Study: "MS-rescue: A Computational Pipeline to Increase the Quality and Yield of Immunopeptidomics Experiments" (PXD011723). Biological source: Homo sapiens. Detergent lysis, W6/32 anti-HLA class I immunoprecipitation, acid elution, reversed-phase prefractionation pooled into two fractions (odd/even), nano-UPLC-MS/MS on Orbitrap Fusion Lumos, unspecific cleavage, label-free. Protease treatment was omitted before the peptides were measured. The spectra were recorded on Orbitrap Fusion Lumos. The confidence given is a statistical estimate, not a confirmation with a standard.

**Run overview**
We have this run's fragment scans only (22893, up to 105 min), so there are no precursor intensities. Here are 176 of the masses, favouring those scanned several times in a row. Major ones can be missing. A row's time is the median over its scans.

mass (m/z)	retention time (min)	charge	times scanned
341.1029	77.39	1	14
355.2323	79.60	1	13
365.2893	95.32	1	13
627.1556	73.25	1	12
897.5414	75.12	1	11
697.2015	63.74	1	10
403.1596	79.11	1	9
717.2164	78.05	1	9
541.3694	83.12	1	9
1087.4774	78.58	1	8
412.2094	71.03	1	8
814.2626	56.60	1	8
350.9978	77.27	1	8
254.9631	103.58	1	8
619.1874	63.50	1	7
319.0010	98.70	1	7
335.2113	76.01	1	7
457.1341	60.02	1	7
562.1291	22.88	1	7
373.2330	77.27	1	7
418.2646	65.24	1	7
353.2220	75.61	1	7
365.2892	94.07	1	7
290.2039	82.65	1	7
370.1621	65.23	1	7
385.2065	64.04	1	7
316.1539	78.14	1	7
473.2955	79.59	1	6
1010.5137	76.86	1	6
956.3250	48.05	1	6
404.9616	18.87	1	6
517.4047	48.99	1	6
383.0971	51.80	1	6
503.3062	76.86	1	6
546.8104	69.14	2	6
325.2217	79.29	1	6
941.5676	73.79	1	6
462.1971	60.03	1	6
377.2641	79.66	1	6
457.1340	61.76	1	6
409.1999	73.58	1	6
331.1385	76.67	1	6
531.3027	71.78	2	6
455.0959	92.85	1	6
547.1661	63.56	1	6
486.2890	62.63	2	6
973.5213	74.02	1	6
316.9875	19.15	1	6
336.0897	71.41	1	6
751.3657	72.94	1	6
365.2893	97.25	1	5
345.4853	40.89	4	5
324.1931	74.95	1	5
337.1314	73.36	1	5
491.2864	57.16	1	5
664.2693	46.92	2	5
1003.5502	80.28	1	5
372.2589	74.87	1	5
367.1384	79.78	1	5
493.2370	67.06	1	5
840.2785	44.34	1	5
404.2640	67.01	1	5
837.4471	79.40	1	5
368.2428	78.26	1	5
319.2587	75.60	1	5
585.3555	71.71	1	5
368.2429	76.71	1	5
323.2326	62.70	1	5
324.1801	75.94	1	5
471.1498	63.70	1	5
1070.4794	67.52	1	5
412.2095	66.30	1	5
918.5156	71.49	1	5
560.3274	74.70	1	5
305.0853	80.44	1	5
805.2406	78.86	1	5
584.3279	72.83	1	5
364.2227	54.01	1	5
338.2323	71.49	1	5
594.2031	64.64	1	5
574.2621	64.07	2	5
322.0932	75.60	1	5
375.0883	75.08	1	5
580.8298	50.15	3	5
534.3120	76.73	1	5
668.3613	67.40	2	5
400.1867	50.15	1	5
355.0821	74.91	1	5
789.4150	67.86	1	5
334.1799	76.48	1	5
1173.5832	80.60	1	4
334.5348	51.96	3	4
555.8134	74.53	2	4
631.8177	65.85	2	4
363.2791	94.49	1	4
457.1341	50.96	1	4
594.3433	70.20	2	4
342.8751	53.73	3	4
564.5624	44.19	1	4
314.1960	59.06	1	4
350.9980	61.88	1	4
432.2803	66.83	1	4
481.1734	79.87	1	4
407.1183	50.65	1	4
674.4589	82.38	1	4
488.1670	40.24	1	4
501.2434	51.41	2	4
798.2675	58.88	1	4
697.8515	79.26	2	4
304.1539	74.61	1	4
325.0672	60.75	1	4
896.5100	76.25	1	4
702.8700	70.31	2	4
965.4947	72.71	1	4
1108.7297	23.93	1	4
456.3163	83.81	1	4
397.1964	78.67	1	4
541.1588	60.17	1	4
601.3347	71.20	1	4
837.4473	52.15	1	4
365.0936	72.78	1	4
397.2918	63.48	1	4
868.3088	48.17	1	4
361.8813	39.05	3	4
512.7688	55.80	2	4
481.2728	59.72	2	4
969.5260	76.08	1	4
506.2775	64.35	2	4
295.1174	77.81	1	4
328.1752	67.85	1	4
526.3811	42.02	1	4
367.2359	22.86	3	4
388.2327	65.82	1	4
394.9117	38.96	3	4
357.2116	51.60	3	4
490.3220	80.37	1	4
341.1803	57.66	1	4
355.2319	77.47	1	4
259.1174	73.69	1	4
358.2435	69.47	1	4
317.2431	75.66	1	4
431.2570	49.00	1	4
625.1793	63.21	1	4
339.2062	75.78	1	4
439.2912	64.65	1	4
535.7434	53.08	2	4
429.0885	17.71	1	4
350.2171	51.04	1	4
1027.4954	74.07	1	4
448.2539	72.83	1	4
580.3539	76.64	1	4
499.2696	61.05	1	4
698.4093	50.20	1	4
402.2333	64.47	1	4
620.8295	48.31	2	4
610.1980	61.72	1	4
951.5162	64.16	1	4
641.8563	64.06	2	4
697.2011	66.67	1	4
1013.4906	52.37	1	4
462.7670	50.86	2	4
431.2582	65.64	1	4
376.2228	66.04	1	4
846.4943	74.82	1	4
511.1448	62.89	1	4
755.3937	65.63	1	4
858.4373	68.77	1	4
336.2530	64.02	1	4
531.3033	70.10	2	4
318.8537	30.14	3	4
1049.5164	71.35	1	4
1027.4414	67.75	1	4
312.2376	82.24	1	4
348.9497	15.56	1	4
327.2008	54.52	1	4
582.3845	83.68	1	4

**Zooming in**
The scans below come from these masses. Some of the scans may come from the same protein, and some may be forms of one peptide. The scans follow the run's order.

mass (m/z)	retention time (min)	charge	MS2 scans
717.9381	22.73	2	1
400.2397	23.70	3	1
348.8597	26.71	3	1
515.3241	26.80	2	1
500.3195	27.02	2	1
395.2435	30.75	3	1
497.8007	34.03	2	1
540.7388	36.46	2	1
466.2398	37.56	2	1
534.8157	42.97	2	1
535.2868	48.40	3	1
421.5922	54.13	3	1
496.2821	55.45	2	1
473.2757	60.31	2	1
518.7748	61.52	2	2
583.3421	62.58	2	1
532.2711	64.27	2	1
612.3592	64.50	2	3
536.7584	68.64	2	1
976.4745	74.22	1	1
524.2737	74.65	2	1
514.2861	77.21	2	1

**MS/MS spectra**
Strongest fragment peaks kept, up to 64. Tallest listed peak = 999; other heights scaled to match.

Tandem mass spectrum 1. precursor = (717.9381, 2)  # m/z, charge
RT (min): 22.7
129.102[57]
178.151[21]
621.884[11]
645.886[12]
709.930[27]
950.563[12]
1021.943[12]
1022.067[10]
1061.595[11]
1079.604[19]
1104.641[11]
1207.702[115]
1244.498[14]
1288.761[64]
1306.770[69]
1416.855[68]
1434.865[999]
Possible peptides: {"KVKEEKAYKALK": 0.99}
From: Serine beta-lactamase-like protein LACTB, mitochondrial (LACTB, P83111)
Interpreted peaks: y1-H2O (129.102), y8 (950.563), y9-H2O (1061.595), y9 (1079.604), b9 (1104.641), y10 (1207.702), b11 (1288.761), y11 (1306.770), prec (1434.865)

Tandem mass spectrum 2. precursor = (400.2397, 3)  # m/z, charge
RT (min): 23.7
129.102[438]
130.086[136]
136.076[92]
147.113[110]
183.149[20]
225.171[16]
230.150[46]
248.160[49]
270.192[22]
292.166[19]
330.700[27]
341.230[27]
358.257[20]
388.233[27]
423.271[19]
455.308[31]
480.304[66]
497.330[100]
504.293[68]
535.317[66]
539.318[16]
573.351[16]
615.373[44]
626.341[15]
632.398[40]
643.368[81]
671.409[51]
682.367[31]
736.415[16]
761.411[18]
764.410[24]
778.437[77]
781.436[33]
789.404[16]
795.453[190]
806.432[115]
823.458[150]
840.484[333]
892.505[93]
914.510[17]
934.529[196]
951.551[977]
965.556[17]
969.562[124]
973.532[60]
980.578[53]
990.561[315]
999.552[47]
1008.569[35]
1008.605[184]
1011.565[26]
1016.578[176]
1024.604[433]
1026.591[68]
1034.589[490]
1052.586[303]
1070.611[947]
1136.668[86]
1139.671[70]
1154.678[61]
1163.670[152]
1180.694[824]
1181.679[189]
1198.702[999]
Possible peptides: {"RLARYYKTK": 0.99}
From: Small ribosomal subunit protein uS15 (RPS13, P62277)
Interpreted peaks: y1-H2O (129.102), y1-NH3 (130.086), imm. Y (136.076), y1 (147.113), y2-H2O (230.150), y2 (248.160), b2 (270.192), b5++ (330.700), b3 (341.230), b4-NH3 (480.304), b4 (497.330), internal LARY (504.293), y4 (539.318), b5-NH3 (643.368), b6-NH3 (806.432), b6 (823.458), b7-NH3 (934.529), b7 (951.551), b8-H2O (1034.589), prec (1198.702)

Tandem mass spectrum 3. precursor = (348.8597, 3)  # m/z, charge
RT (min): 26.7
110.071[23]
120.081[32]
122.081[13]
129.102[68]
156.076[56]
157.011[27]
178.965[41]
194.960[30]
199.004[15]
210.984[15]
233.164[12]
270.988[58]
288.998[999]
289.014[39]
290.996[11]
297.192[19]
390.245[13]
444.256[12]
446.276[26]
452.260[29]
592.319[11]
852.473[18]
Possible peptides: {"KLFGM[Oxidation]PAKH": 0.90}
From: Sodium bicarbonate cotransporter 3 (SLC4A7, Q9Y6M7) (or a close relative)
Interpreted peaks: imm. H (110.071), imm. F (120.081), y1 (156.076), b4 (446.276), y4 (452.260), y6-CH4SO (592.319), y8-CH4SO (852.473)

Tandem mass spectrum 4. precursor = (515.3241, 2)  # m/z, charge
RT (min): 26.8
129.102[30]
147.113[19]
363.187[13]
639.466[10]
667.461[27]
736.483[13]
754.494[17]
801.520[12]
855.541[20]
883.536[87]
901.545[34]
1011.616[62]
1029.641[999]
Possible peptides: {"KLRGIVSEK": 0.99}
From: Centromere-associated protein E (CENPE, Q02224)
Interpreted peaks: y1-H2O (129.102), y1 (147.113), y3 (363.187), a6 (639.466), b6 (667.461), b7-H2O (736.483), b7 (754.494), a8 (855.541), b8 (883.536), y8 (901.545), prec (1029.641)

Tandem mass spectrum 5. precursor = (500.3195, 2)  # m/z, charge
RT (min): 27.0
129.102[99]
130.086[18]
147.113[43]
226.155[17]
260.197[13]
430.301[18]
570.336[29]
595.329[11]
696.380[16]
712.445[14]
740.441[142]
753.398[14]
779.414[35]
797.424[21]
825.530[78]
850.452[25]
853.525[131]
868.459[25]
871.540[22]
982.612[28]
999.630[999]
Possible peptides: {"KLRGDVAIK": 0.95, "KRDVAVAIK": 0.05}
Another sequence also explains some of the peaks.
From: Arfaptin-2 (ARFIP2, P53365)
Interpreted peaks (top candidate): y1-H2O (129.102), y1-NH3 (130.086), y1 (147.113), y2 (260.197), y4 (430.301), b5 (570.336), a7 (712.445), b7 (740.441), a8 (825.530), b8 (853.525), y8 (871.540), prec (999.630)

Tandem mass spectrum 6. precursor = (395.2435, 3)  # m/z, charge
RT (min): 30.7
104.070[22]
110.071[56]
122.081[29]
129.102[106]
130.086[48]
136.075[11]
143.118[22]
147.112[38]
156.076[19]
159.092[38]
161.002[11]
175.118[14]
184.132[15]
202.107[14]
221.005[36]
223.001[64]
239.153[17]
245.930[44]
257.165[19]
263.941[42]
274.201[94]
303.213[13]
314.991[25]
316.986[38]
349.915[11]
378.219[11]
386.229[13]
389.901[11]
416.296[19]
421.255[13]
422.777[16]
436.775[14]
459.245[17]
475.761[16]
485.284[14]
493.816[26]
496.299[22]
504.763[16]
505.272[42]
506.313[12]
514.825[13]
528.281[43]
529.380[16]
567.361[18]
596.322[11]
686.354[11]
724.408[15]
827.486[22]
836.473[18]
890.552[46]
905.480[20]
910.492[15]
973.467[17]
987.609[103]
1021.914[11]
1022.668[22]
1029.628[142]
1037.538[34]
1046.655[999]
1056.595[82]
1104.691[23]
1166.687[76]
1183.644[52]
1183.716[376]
Possible peptides: {"RLSRIVFRH": 0.90}
From: Small ribosomal subunit protein uS14m (MRPS14, O60783)
Interpreted peaks: imm. H (110.071), y1 (156.076), b4++ (257.165), b7++ (436.775), y3 (459.245), b4-NH3 (496.299), b8-NH3++ (506.313), b8++ (514.825), prec (1183.716)

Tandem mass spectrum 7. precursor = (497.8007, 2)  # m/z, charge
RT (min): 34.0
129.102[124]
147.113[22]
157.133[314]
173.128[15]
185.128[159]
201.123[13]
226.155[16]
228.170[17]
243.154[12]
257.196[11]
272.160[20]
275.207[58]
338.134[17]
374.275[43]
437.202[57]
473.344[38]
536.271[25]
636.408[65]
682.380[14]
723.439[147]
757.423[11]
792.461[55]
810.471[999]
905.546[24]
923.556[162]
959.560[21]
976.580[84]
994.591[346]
Possible peptides: {"ALSSYVVKK": 0.99}
From: E3 ubiquitin-protein ligase HERC2 (HERC2, O95714)
Interpreted peaks: y1-H2O (129.102), y1 (147.113), a2 (157.133), internal LS-CO (173.128), b2 (185.128), internal LS (201.123), internal VK (228.170), y2-H2O (257.196), b3 (272.160), y2 (275.207), internal SSY (338.134), y3 (374.275), internal SSYV (437.202), y4 (473.344), y5 (636.408), y6 (723.439), y7-H2O (792.461), y7 (810.471), y8-H2O (905.546), y8 (923.556), prec (994.591)

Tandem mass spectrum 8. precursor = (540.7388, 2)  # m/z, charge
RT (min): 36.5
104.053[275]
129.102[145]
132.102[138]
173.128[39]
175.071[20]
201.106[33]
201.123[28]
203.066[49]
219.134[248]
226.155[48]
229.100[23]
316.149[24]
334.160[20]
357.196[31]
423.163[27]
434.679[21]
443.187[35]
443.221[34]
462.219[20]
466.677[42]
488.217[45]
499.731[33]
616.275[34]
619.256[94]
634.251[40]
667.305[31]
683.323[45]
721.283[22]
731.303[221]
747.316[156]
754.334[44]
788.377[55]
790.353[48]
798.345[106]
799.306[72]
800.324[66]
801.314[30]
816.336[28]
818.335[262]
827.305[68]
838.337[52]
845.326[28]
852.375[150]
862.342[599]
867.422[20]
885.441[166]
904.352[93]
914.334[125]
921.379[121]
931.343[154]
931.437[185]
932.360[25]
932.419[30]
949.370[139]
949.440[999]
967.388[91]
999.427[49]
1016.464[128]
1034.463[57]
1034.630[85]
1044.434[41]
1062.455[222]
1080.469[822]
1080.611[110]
Possible peptides: {"MPKM[Oxidation]DQDSL": 0.99}
From: Squalene synthase (FDFT1, P37268)
Interpreted peaks: imm. M (104.053), y1 (132.102), internal DS-CO (175.071), a2 (201.106), y2-H2O (201.123), internal DS (203.066), y2 (219.134), internal PK (226.155), b2 (229.100), y3-H2O (316.149), y3 (334.160), b3 (357.196), b7-NH3++ (423.163), y4 (462.219), b8-NH3++ (466.677), internal PKM[Oxidation]D (488.217), internal PKM[Oxidation]DQ (616.275), b5 (619.256), internal PKM[Oxidation]DQD (731.303), b6 (747.316), y7-CH4SO (788.377), b7-CH4SO (798.345), y7 (852.375), b7 (862.342), a8 (921.379), b8 (949.370), prec (1080.469)

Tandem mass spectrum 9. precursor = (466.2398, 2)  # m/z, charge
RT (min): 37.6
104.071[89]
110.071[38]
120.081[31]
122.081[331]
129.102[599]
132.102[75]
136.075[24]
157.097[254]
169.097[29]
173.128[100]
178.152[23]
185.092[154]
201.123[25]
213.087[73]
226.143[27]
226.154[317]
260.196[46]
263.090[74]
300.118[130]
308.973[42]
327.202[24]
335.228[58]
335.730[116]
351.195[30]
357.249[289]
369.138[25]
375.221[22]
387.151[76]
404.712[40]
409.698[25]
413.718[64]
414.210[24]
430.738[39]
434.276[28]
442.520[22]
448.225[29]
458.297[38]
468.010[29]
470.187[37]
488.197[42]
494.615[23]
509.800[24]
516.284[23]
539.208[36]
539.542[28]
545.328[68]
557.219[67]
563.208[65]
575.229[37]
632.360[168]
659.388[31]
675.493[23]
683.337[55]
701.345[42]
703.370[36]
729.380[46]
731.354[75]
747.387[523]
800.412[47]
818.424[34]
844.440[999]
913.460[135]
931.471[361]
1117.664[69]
Possible peptides: {"SPDSSTPKL": 0.99}
From: G2 and S phase-expressed protein 1 (GTSE1, Q9NYZ3)
Interpreted peaks: y1 (132.102), a2 (157.097), b2 (185.092), internal PD (213.087), internal PK (226.154), y2 (260.196), b3 (300.118), internal TPK (327.202), y3 (357.249), b4-H2O (369.138), b4 (387.151), y8-H2O++ (413.718), y8-NH3++ (414.210), y4 (458.297), internal PDSST (488.197), y5 (545.328), b6-H2O (557.219), b6 (575.229), y6 (632.360), y7-H2O (729.380), y7 (747.387), y8 (844.440), prec (931.471)

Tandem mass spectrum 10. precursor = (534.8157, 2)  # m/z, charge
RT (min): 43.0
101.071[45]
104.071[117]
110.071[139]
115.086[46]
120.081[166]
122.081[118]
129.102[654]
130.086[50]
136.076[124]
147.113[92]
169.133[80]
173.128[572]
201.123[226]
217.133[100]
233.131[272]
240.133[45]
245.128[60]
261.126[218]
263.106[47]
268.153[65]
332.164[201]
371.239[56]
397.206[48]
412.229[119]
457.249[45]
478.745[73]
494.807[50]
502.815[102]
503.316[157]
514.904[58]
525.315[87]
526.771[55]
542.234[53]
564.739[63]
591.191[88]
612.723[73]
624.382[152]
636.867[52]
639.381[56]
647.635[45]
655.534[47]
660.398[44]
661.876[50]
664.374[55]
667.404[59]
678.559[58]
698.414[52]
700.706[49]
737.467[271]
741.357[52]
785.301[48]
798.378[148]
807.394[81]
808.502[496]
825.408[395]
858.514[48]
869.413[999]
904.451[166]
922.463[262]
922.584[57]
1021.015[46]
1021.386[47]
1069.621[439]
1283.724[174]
Possible peptides: {"M[Oxidation]LALVLHQK": 0.99}
From: Ceroid-lipofuscinosis neuronal protein 6 (CLN6, Q9NWW5)
Interpreted peaks: imm. Q (101.071), imm. H (110.071), y1-H2O (129.102), y1-NH3 (130.086), y1 (147.113), a2 (233.131), b2 (261.126), b3 (332.164), y3 (412.229), prec-CH4SO++ (502.815), y4 (525.315), y5 (624.382), y6 (737.467), y7 (808.502), b8-CH4SO (858.514)

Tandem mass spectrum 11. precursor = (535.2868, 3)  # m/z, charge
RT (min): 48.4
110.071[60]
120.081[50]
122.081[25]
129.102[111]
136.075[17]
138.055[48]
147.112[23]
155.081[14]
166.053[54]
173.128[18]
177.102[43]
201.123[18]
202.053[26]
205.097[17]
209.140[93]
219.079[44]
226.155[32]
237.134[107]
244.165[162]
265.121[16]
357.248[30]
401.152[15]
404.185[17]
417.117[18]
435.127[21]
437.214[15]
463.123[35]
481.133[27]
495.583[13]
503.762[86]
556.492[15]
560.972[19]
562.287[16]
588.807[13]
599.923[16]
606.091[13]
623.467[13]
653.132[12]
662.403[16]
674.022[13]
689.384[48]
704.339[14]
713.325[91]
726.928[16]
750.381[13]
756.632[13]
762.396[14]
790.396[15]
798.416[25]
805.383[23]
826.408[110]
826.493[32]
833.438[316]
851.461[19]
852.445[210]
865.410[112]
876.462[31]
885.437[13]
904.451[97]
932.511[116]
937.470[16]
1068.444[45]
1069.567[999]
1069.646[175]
Possible peptides: unassigned

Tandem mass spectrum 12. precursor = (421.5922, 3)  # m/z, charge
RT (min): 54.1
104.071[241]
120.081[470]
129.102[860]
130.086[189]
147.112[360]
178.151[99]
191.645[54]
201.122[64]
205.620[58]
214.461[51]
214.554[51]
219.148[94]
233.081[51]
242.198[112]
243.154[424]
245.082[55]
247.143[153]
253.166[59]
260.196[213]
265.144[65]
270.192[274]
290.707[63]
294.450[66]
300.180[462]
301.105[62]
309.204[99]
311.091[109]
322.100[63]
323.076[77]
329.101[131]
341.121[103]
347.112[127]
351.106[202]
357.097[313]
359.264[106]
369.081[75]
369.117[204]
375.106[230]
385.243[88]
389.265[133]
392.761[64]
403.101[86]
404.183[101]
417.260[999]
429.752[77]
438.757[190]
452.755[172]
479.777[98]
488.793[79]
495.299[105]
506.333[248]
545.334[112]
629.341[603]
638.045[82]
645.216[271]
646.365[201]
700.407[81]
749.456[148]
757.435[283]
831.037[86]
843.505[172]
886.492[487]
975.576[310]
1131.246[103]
Possible peptides: {"RIFPDKFVLK": 0.99}
From: Centrosomal protein of 192 kDa (CEP192, Q8TEP8)
Interpreted peaks: imm. F (120.081), y1-H2O (129.102), y1-NH3 (130.086), y1 (147.112), internal FV-CO (219.148), a2 (242.198), internal FV (247.143), b2-NH3 (253.166), y2 (260.196), b2 (270.192), y5-NH3++ (309.204), y3 (359.264), a3 (389.265), b3 (417.260), b7++ (452.755), y4 (506.333), b5 (629.341), y6 (749.456), b6 (757.435), b7-H2O (886.492)

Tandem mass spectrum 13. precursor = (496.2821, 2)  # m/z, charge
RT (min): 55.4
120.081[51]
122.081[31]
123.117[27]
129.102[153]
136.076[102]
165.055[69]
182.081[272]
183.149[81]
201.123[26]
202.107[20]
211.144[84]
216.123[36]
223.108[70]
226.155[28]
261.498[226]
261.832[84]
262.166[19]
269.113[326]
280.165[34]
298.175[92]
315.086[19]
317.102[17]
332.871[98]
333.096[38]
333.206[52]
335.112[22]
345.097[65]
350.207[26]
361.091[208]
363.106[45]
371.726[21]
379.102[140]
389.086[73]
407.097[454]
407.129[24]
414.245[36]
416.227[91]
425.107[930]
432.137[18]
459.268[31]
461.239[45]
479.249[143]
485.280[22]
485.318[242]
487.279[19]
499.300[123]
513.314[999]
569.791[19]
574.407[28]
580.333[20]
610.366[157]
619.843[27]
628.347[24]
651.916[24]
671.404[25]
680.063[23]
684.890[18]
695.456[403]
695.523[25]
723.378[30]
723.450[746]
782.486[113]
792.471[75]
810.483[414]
Possible peptides: {"RVTGVPLSY": 0.99}
From: DNA polymerase delta catalytic subunit (POLD1, P28340)
Interpreted peaks: imm. Y (136.076), y1 (182.081), internal PL-CO (183.149), internal VT (201.123), internal PL (211.144), y2 (269.113), internal PLS-H2O (280.165), internal PLS (298.175), b4 (414.245), y4-H2O (461.239), y4 (479.249), a5 (485.318), prec-H2O++ (487.279), b5 (513.314), b6 (610.366), a7 (695.456), b7 (723.450), a8 (782.486), b8-H2O (792.471), b8 (810.483)

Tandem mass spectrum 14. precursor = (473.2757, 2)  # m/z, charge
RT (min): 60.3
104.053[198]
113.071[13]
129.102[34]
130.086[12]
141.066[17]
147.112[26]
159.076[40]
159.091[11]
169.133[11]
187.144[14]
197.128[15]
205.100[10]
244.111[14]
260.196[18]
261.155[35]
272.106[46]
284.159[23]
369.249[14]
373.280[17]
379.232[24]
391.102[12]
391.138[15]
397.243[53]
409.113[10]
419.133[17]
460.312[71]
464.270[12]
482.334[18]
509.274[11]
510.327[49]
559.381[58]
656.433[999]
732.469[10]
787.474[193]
Possible peptides: {"GTMPVSLLK": 0.99}
From: Nucleoporin Nup43 (NUP43, Q8NFH3)
Interpreted peaks: imm. M (104.053), y1-H2O (129.102), y1-NH3 (130.086), b2-H2O (141.066), y1 (147.112), b2 (159.076), internal PV-CO (169.133), internal PV (197.128), y2 (260.196), b3-H2O (272.106), internal PVS (284.159), y3 (373.280), internal PVSL (397.243), y4 (460.312), prec-H2O++ (464.270), internal PVSLL (510.327), y5 (559.381), y6 (656.433), y7 (787.474)

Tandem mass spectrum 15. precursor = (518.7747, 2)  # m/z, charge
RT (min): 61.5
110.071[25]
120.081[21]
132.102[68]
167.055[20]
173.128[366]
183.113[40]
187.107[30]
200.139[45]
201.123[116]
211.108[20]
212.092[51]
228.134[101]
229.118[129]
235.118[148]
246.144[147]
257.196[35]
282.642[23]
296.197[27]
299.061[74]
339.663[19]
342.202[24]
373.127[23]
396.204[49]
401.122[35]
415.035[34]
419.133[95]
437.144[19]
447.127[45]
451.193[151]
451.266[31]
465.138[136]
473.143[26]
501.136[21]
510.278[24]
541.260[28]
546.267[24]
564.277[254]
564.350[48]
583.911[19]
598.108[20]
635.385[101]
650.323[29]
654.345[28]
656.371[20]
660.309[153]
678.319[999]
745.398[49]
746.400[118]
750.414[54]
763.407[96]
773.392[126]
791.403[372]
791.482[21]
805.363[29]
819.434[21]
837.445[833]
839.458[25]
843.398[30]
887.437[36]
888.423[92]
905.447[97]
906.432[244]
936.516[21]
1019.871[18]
Possible peptides: {"HPTDININL": 0.99}
From: Hedgehog-interacting protein (HHIP, Q96QV1)
Interpreted peaks: imm. H (110.071), y1 (132.102), y2-H2O (228.134), y2-NH3 (229.118), b2 (235.118), y2 (246.144), b5++ (282.642), b6++ (339.663), y3-NH3 (342.202), b7++ (396.204), b4 (451.193), internal PTDIN (541.260), b5-H2O (546.267), b5 (564.277), a6 (650.323), internal PTDINI (654.345), b6-H2O (660.309), b6 (678.319), a7 (763.407), b7-H2O (773.392), b7 (791.403), b8-H2O (887.437), b8-NH3 (888.423), b8 (905.447)

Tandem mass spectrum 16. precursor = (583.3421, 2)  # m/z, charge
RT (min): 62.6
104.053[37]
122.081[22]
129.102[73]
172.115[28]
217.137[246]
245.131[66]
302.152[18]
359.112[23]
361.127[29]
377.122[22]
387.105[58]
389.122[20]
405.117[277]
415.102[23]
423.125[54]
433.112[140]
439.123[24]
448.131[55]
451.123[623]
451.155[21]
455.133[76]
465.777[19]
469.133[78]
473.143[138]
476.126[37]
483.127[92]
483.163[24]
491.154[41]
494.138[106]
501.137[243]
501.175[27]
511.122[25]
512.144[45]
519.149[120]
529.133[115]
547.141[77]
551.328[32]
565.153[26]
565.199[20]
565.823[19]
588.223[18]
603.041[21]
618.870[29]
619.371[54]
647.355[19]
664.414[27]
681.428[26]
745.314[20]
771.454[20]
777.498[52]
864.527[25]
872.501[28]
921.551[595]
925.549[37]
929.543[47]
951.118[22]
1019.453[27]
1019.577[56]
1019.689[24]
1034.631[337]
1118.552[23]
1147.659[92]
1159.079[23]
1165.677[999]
Possible peptides: {"MLGSLLRTFK": 0.99}
From: Small ribosomal subunit protein uS14m (MRPS14, O60783)
Interpreted peaks: imm. M (104.053), y1-H2O (129.102), a2 (217.137), b2 (245.131), b3 (302.152), y4 (551.328), y5 (664.414), b7 (771.454), y6 (777.498), y7 (864.527), b8 (872.501), y8 (921.551), b9 (1019.577), y9 (1034.631), prec (1165.677)

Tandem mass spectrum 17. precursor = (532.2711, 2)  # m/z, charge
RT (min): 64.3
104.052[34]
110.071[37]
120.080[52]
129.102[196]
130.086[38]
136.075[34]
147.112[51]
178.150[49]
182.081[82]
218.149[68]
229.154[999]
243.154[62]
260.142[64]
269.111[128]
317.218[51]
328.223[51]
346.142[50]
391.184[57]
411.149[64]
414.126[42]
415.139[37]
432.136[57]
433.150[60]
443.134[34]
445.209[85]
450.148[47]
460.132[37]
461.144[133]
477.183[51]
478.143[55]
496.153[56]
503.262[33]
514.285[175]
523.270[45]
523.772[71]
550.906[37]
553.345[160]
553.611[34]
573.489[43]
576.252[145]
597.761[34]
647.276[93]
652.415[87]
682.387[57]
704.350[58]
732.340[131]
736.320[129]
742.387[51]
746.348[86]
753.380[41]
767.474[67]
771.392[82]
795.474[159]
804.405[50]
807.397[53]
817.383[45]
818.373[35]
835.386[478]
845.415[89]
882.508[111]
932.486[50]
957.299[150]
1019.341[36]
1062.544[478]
Possible peptides: {"MKMPTM[Oxidation]VPL": 0.95}
From: Myc-associated zinc finger protein (MAZ, P56270)
Interpreted peaks: imm. M (104.052), y2 (229.154), b2 (260.142), y3 (328.223), internal PTM[Oxidation] (346.142), b3 (391.184), internal PTM[Oxidation]V (445.209), internal MPTM[Oxidation] (477.183), prec-H2O++ (523.270), b6 (736.320), b7-CH4SO (771.392), y7 (804.405), a7 (807.397), b7-H2O (817.383), b7 (835.386), y8 (932.486)

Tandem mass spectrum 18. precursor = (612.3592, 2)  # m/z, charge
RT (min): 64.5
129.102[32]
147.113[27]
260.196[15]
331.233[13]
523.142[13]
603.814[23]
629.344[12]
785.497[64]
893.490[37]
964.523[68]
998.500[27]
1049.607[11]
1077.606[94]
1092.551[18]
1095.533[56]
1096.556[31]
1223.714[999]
Possible peptides: {"[Gln->pyro-Glu]-QVLDGRQLALK": 0.90}
From: DNA polymerase delta catalytic subunit (POLD1, P28340)
Interpreted peaks: y1-H2O (129.102), y1 (147.113), y2 (260.196), y3 (331.233), y7 (785.497), b8 (893.490), b9 (964.523), a10 (1049.607), b10 (1077.606), prec (1223.714)

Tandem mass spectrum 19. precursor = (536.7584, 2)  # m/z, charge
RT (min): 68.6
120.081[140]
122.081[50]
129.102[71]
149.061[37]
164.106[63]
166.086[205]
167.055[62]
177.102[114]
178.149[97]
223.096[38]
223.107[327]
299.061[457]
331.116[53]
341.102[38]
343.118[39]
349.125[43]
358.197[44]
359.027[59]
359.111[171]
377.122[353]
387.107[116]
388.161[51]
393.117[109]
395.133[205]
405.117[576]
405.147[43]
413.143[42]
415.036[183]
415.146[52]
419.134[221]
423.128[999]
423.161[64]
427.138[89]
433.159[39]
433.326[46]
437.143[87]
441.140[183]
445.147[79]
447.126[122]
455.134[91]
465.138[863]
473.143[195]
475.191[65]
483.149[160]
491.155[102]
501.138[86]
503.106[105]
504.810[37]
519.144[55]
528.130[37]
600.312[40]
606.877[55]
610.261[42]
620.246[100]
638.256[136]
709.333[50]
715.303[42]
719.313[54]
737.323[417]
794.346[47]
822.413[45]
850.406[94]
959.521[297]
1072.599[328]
Possible peptides: {"SYHSYVIGF": 0.99}
From: Fatty acid CoA ligase Acsl3 (ACSL3, O95573)
Interpreted peaks: imm. F (120.081), y1 (166.086), y2 (223.107), b3 (388.161), b4 (475.191), a5 (610.261), b5-H2O (620.246), b5 (638.256), a6 (709.333), b6-H2O (719.313), b6 (737.323), y7 (822.413), b7 (850.406)

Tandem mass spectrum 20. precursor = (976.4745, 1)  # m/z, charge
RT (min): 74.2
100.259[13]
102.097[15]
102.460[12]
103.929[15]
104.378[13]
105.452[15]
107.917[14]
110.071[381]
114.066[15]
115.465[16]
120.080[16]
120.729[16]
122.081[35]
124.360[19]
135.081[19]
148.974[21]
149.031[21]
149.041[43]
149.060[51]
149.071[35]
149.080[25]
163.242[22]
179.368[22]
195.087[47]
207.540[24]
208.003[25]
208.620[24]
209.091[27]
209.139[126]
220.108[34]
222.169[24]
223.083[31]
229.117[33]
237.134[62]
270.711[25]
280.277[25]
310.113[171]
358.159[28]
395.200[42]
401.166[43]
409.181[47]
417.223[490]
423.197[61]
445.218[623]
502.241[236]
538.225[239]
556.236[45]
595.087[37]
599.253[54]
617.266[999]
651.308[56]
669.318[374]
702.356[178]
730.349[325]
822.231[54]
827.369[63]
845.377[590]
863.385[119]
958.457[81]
Possible peptides: {"[Gln->pyro-Glu]-QPVHGDLDL": 0.95, "[Gln->pyro-Glu]-QPVHGDIDL": 0.05}
These differ only by I and L, which have the same mass.
From: Microtubule-actin cross-linking factor 1, isoforms 1/2/3/4/5 (MACF1, Q9UPN3) (or a close relative)
Interpreted peaks (top candidate): imm. H (110.071), internal HG (195.087), b2 (209.091), internal VH-CO (209.139), y2-H2O (229.117), internal VH (237.134), internal HGD (310.113), internal GDLD (401.166), internal VHGD (409.181), a4 (417.223), internal HGDL (423.197), b4 (445.218), b5 (502.241), b6-H2O (599.253), b6 (617.266), y6-H2O (651.308), y6 (669.318), a7 (702.356), b7 (730.349), b8-H2O (827.369), b8 (845.377), prec-H2O (958.457)

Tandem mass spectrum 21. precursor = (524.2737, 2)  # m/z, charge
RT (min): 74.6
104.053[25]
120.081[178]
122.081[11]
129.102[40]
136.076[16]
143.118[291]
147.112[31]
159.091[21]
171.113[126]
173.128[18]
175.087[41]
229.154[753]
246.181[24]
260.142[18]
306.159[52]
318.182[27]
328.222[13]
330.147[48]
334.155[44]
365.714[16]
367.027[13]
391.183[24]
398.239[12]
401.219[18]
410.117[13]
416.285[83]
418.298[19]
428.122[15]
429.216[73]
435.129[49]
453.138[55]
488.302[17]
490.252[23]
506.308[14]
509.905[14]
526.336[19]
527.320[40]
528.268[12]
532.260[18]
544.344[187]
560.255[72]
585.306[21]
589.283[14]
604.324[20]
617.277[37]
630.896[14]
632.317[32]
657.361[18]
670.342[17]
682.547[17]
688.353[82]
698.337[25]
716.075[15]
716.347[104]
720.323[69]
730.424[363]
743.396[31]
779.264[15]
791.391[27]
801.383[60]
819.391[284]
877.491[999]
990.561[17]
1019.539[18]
Against scan 17, this peptide measures about 15.99 Da lighter. The peaks in common include that scan's b2, b3, y2 and y3. Shifted by that mass: that scan's b6 to 720.323, b7 to 819.391.
Possible peptides: {"MKMPTMVPL": 0.98}
From: Myc-associated zinc finger protein (MAZ, P56270)
Interpreted peaks: imm. M (104.053), y2 (229.154), b2 (260.142), y3 (328.222), internal MPT (330.147), b3 (391.183), internal PTMV (429.216), b5 (589.283), y6 (657.361), b6 (720.323), a7 (791.391), b7-H2O (801.383), b7 (819.391)

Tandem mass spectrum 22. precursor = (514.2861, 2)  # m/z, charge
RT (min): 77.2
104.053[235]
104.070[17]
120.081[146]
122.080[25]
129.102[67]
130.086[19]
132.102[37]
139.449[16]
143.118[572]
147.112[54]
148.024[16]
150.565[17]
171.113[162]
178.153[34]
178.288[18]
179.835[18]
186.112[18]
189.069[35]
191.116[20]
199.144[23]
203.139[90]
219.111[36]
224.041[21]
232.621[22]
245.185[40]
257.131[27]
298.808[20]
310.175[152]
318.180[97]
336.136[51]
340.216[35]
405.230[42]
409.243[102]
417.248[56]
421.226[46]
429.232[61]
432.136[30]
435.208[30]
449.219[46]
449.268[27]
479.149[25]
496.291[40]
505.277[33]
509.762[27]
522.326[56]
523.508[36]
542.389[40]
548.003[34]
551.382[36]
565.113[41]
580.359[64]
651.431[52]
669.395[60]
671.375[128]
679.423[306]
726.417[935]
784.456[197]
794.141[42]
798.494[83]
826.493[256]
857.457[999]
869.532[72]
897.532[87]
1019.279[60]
Possible peptides: {"GLMGFIVYK": 0.99}
From: ATP synthase F(0) complex subunit j, mitochondrial (ATP5MJ, P56378)
Interpreted peaks: imm. M (104.053), imm. F (120.081), y1-H2O (129.102), y1-NH3 (130.086), a2 (143.118), y1 (147.112), b2 (171.113), internal MG (189.069), y2 (310.175), internal GFI (318.180), internal MGF (336.136), y3 (409.243), internal GFIV (417.248), y7++ (429.232), internal LMGF (449.219), prec-H2O++ (505.277), y4 (522.326), y5 (669.395), y6 (726.417), y7 (857.457)

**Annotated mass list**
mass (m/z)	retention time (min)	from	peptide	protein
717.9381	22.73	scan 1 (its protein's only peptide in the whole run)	KVKEEKAYKALK	LACTB (rests on one peptide)
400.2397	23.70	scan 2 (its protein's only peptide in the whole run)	RLARYYKTK	RPS13 (rests on one peptide)
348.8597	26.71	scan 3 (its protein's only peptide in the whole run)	KLFGM[Oxidation]PAKH	SLC4A7 (or a close relative) (rests on one peptide)
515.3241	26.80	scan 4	KLRGIVSEK	CENPE
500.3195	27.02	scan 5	KLRGDVAIK	ARFIP2
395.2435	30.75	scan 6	RLSRIVFRH	MRPS14
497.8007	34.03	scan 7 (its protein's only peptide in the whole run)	ALSSYVVKK	HERC2 (rests on one peptide)
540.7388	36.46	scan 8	MPKM[Oxidation]DQDSL	FDFT1
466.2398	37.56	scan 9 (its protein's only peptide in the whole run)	SPDSSTPKL	GTSE1 (rests on one peptide)
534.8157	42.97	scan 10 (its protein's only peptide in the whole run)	M[Oxidation]LALVLHQK	CLN6 (rests on one peptide)
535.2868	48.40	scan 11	not assigned	-
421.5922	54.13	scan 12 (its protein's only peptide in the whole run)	RIFPDKFVLK	CEP192 (rests on one peptide)
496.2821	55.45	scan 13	RVTGVPLSY	POLD1
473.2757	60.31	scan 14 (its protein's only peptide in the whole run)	GTMPVSLLK	NUP43 (rests on one peptide)
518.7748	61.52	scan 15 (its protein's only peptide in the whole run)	HPTDININL	HHIP (rests on one peptide)
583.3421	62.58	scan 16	MLGSLLRTFK	MRPS14
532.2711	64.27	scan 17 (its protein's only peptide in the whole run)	MKMPTM[Oxidation]VPL	MAZ (rests on one peptide)
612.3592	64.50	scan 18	[Gln->pyro-Glu]-QVLDGRQLALK	POLD1
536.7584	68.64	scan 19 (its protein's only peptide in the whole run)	SYHSYVIGF	ACSL3 (rests on one peptide)
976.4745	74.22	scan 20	[Gln->pyro-Glu]-QPVHGDLDL	MACF1 (or a close relative)
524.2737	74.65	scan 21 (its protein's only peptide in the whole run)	MKMPTMVPL	MAZ (rests on one peptide)
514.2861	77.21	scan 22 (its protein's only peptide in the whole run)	GLMGFIVYK	ATP5MJ (rests on one peptide)

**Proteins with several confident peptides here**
- Scans 6 and 16: 2 peptides of Small ribosomal subunit protein uS14m (MRPS14, O60783). These scans cover residues 5-14 and 105-113 of its 128 residues.
- Scans 13 and 18: 2 peptides of DNA polymerase delta catalytic subunit (POLD1, P28340). These scans cover residues 537-545 and 684-694 of its 1107 residues.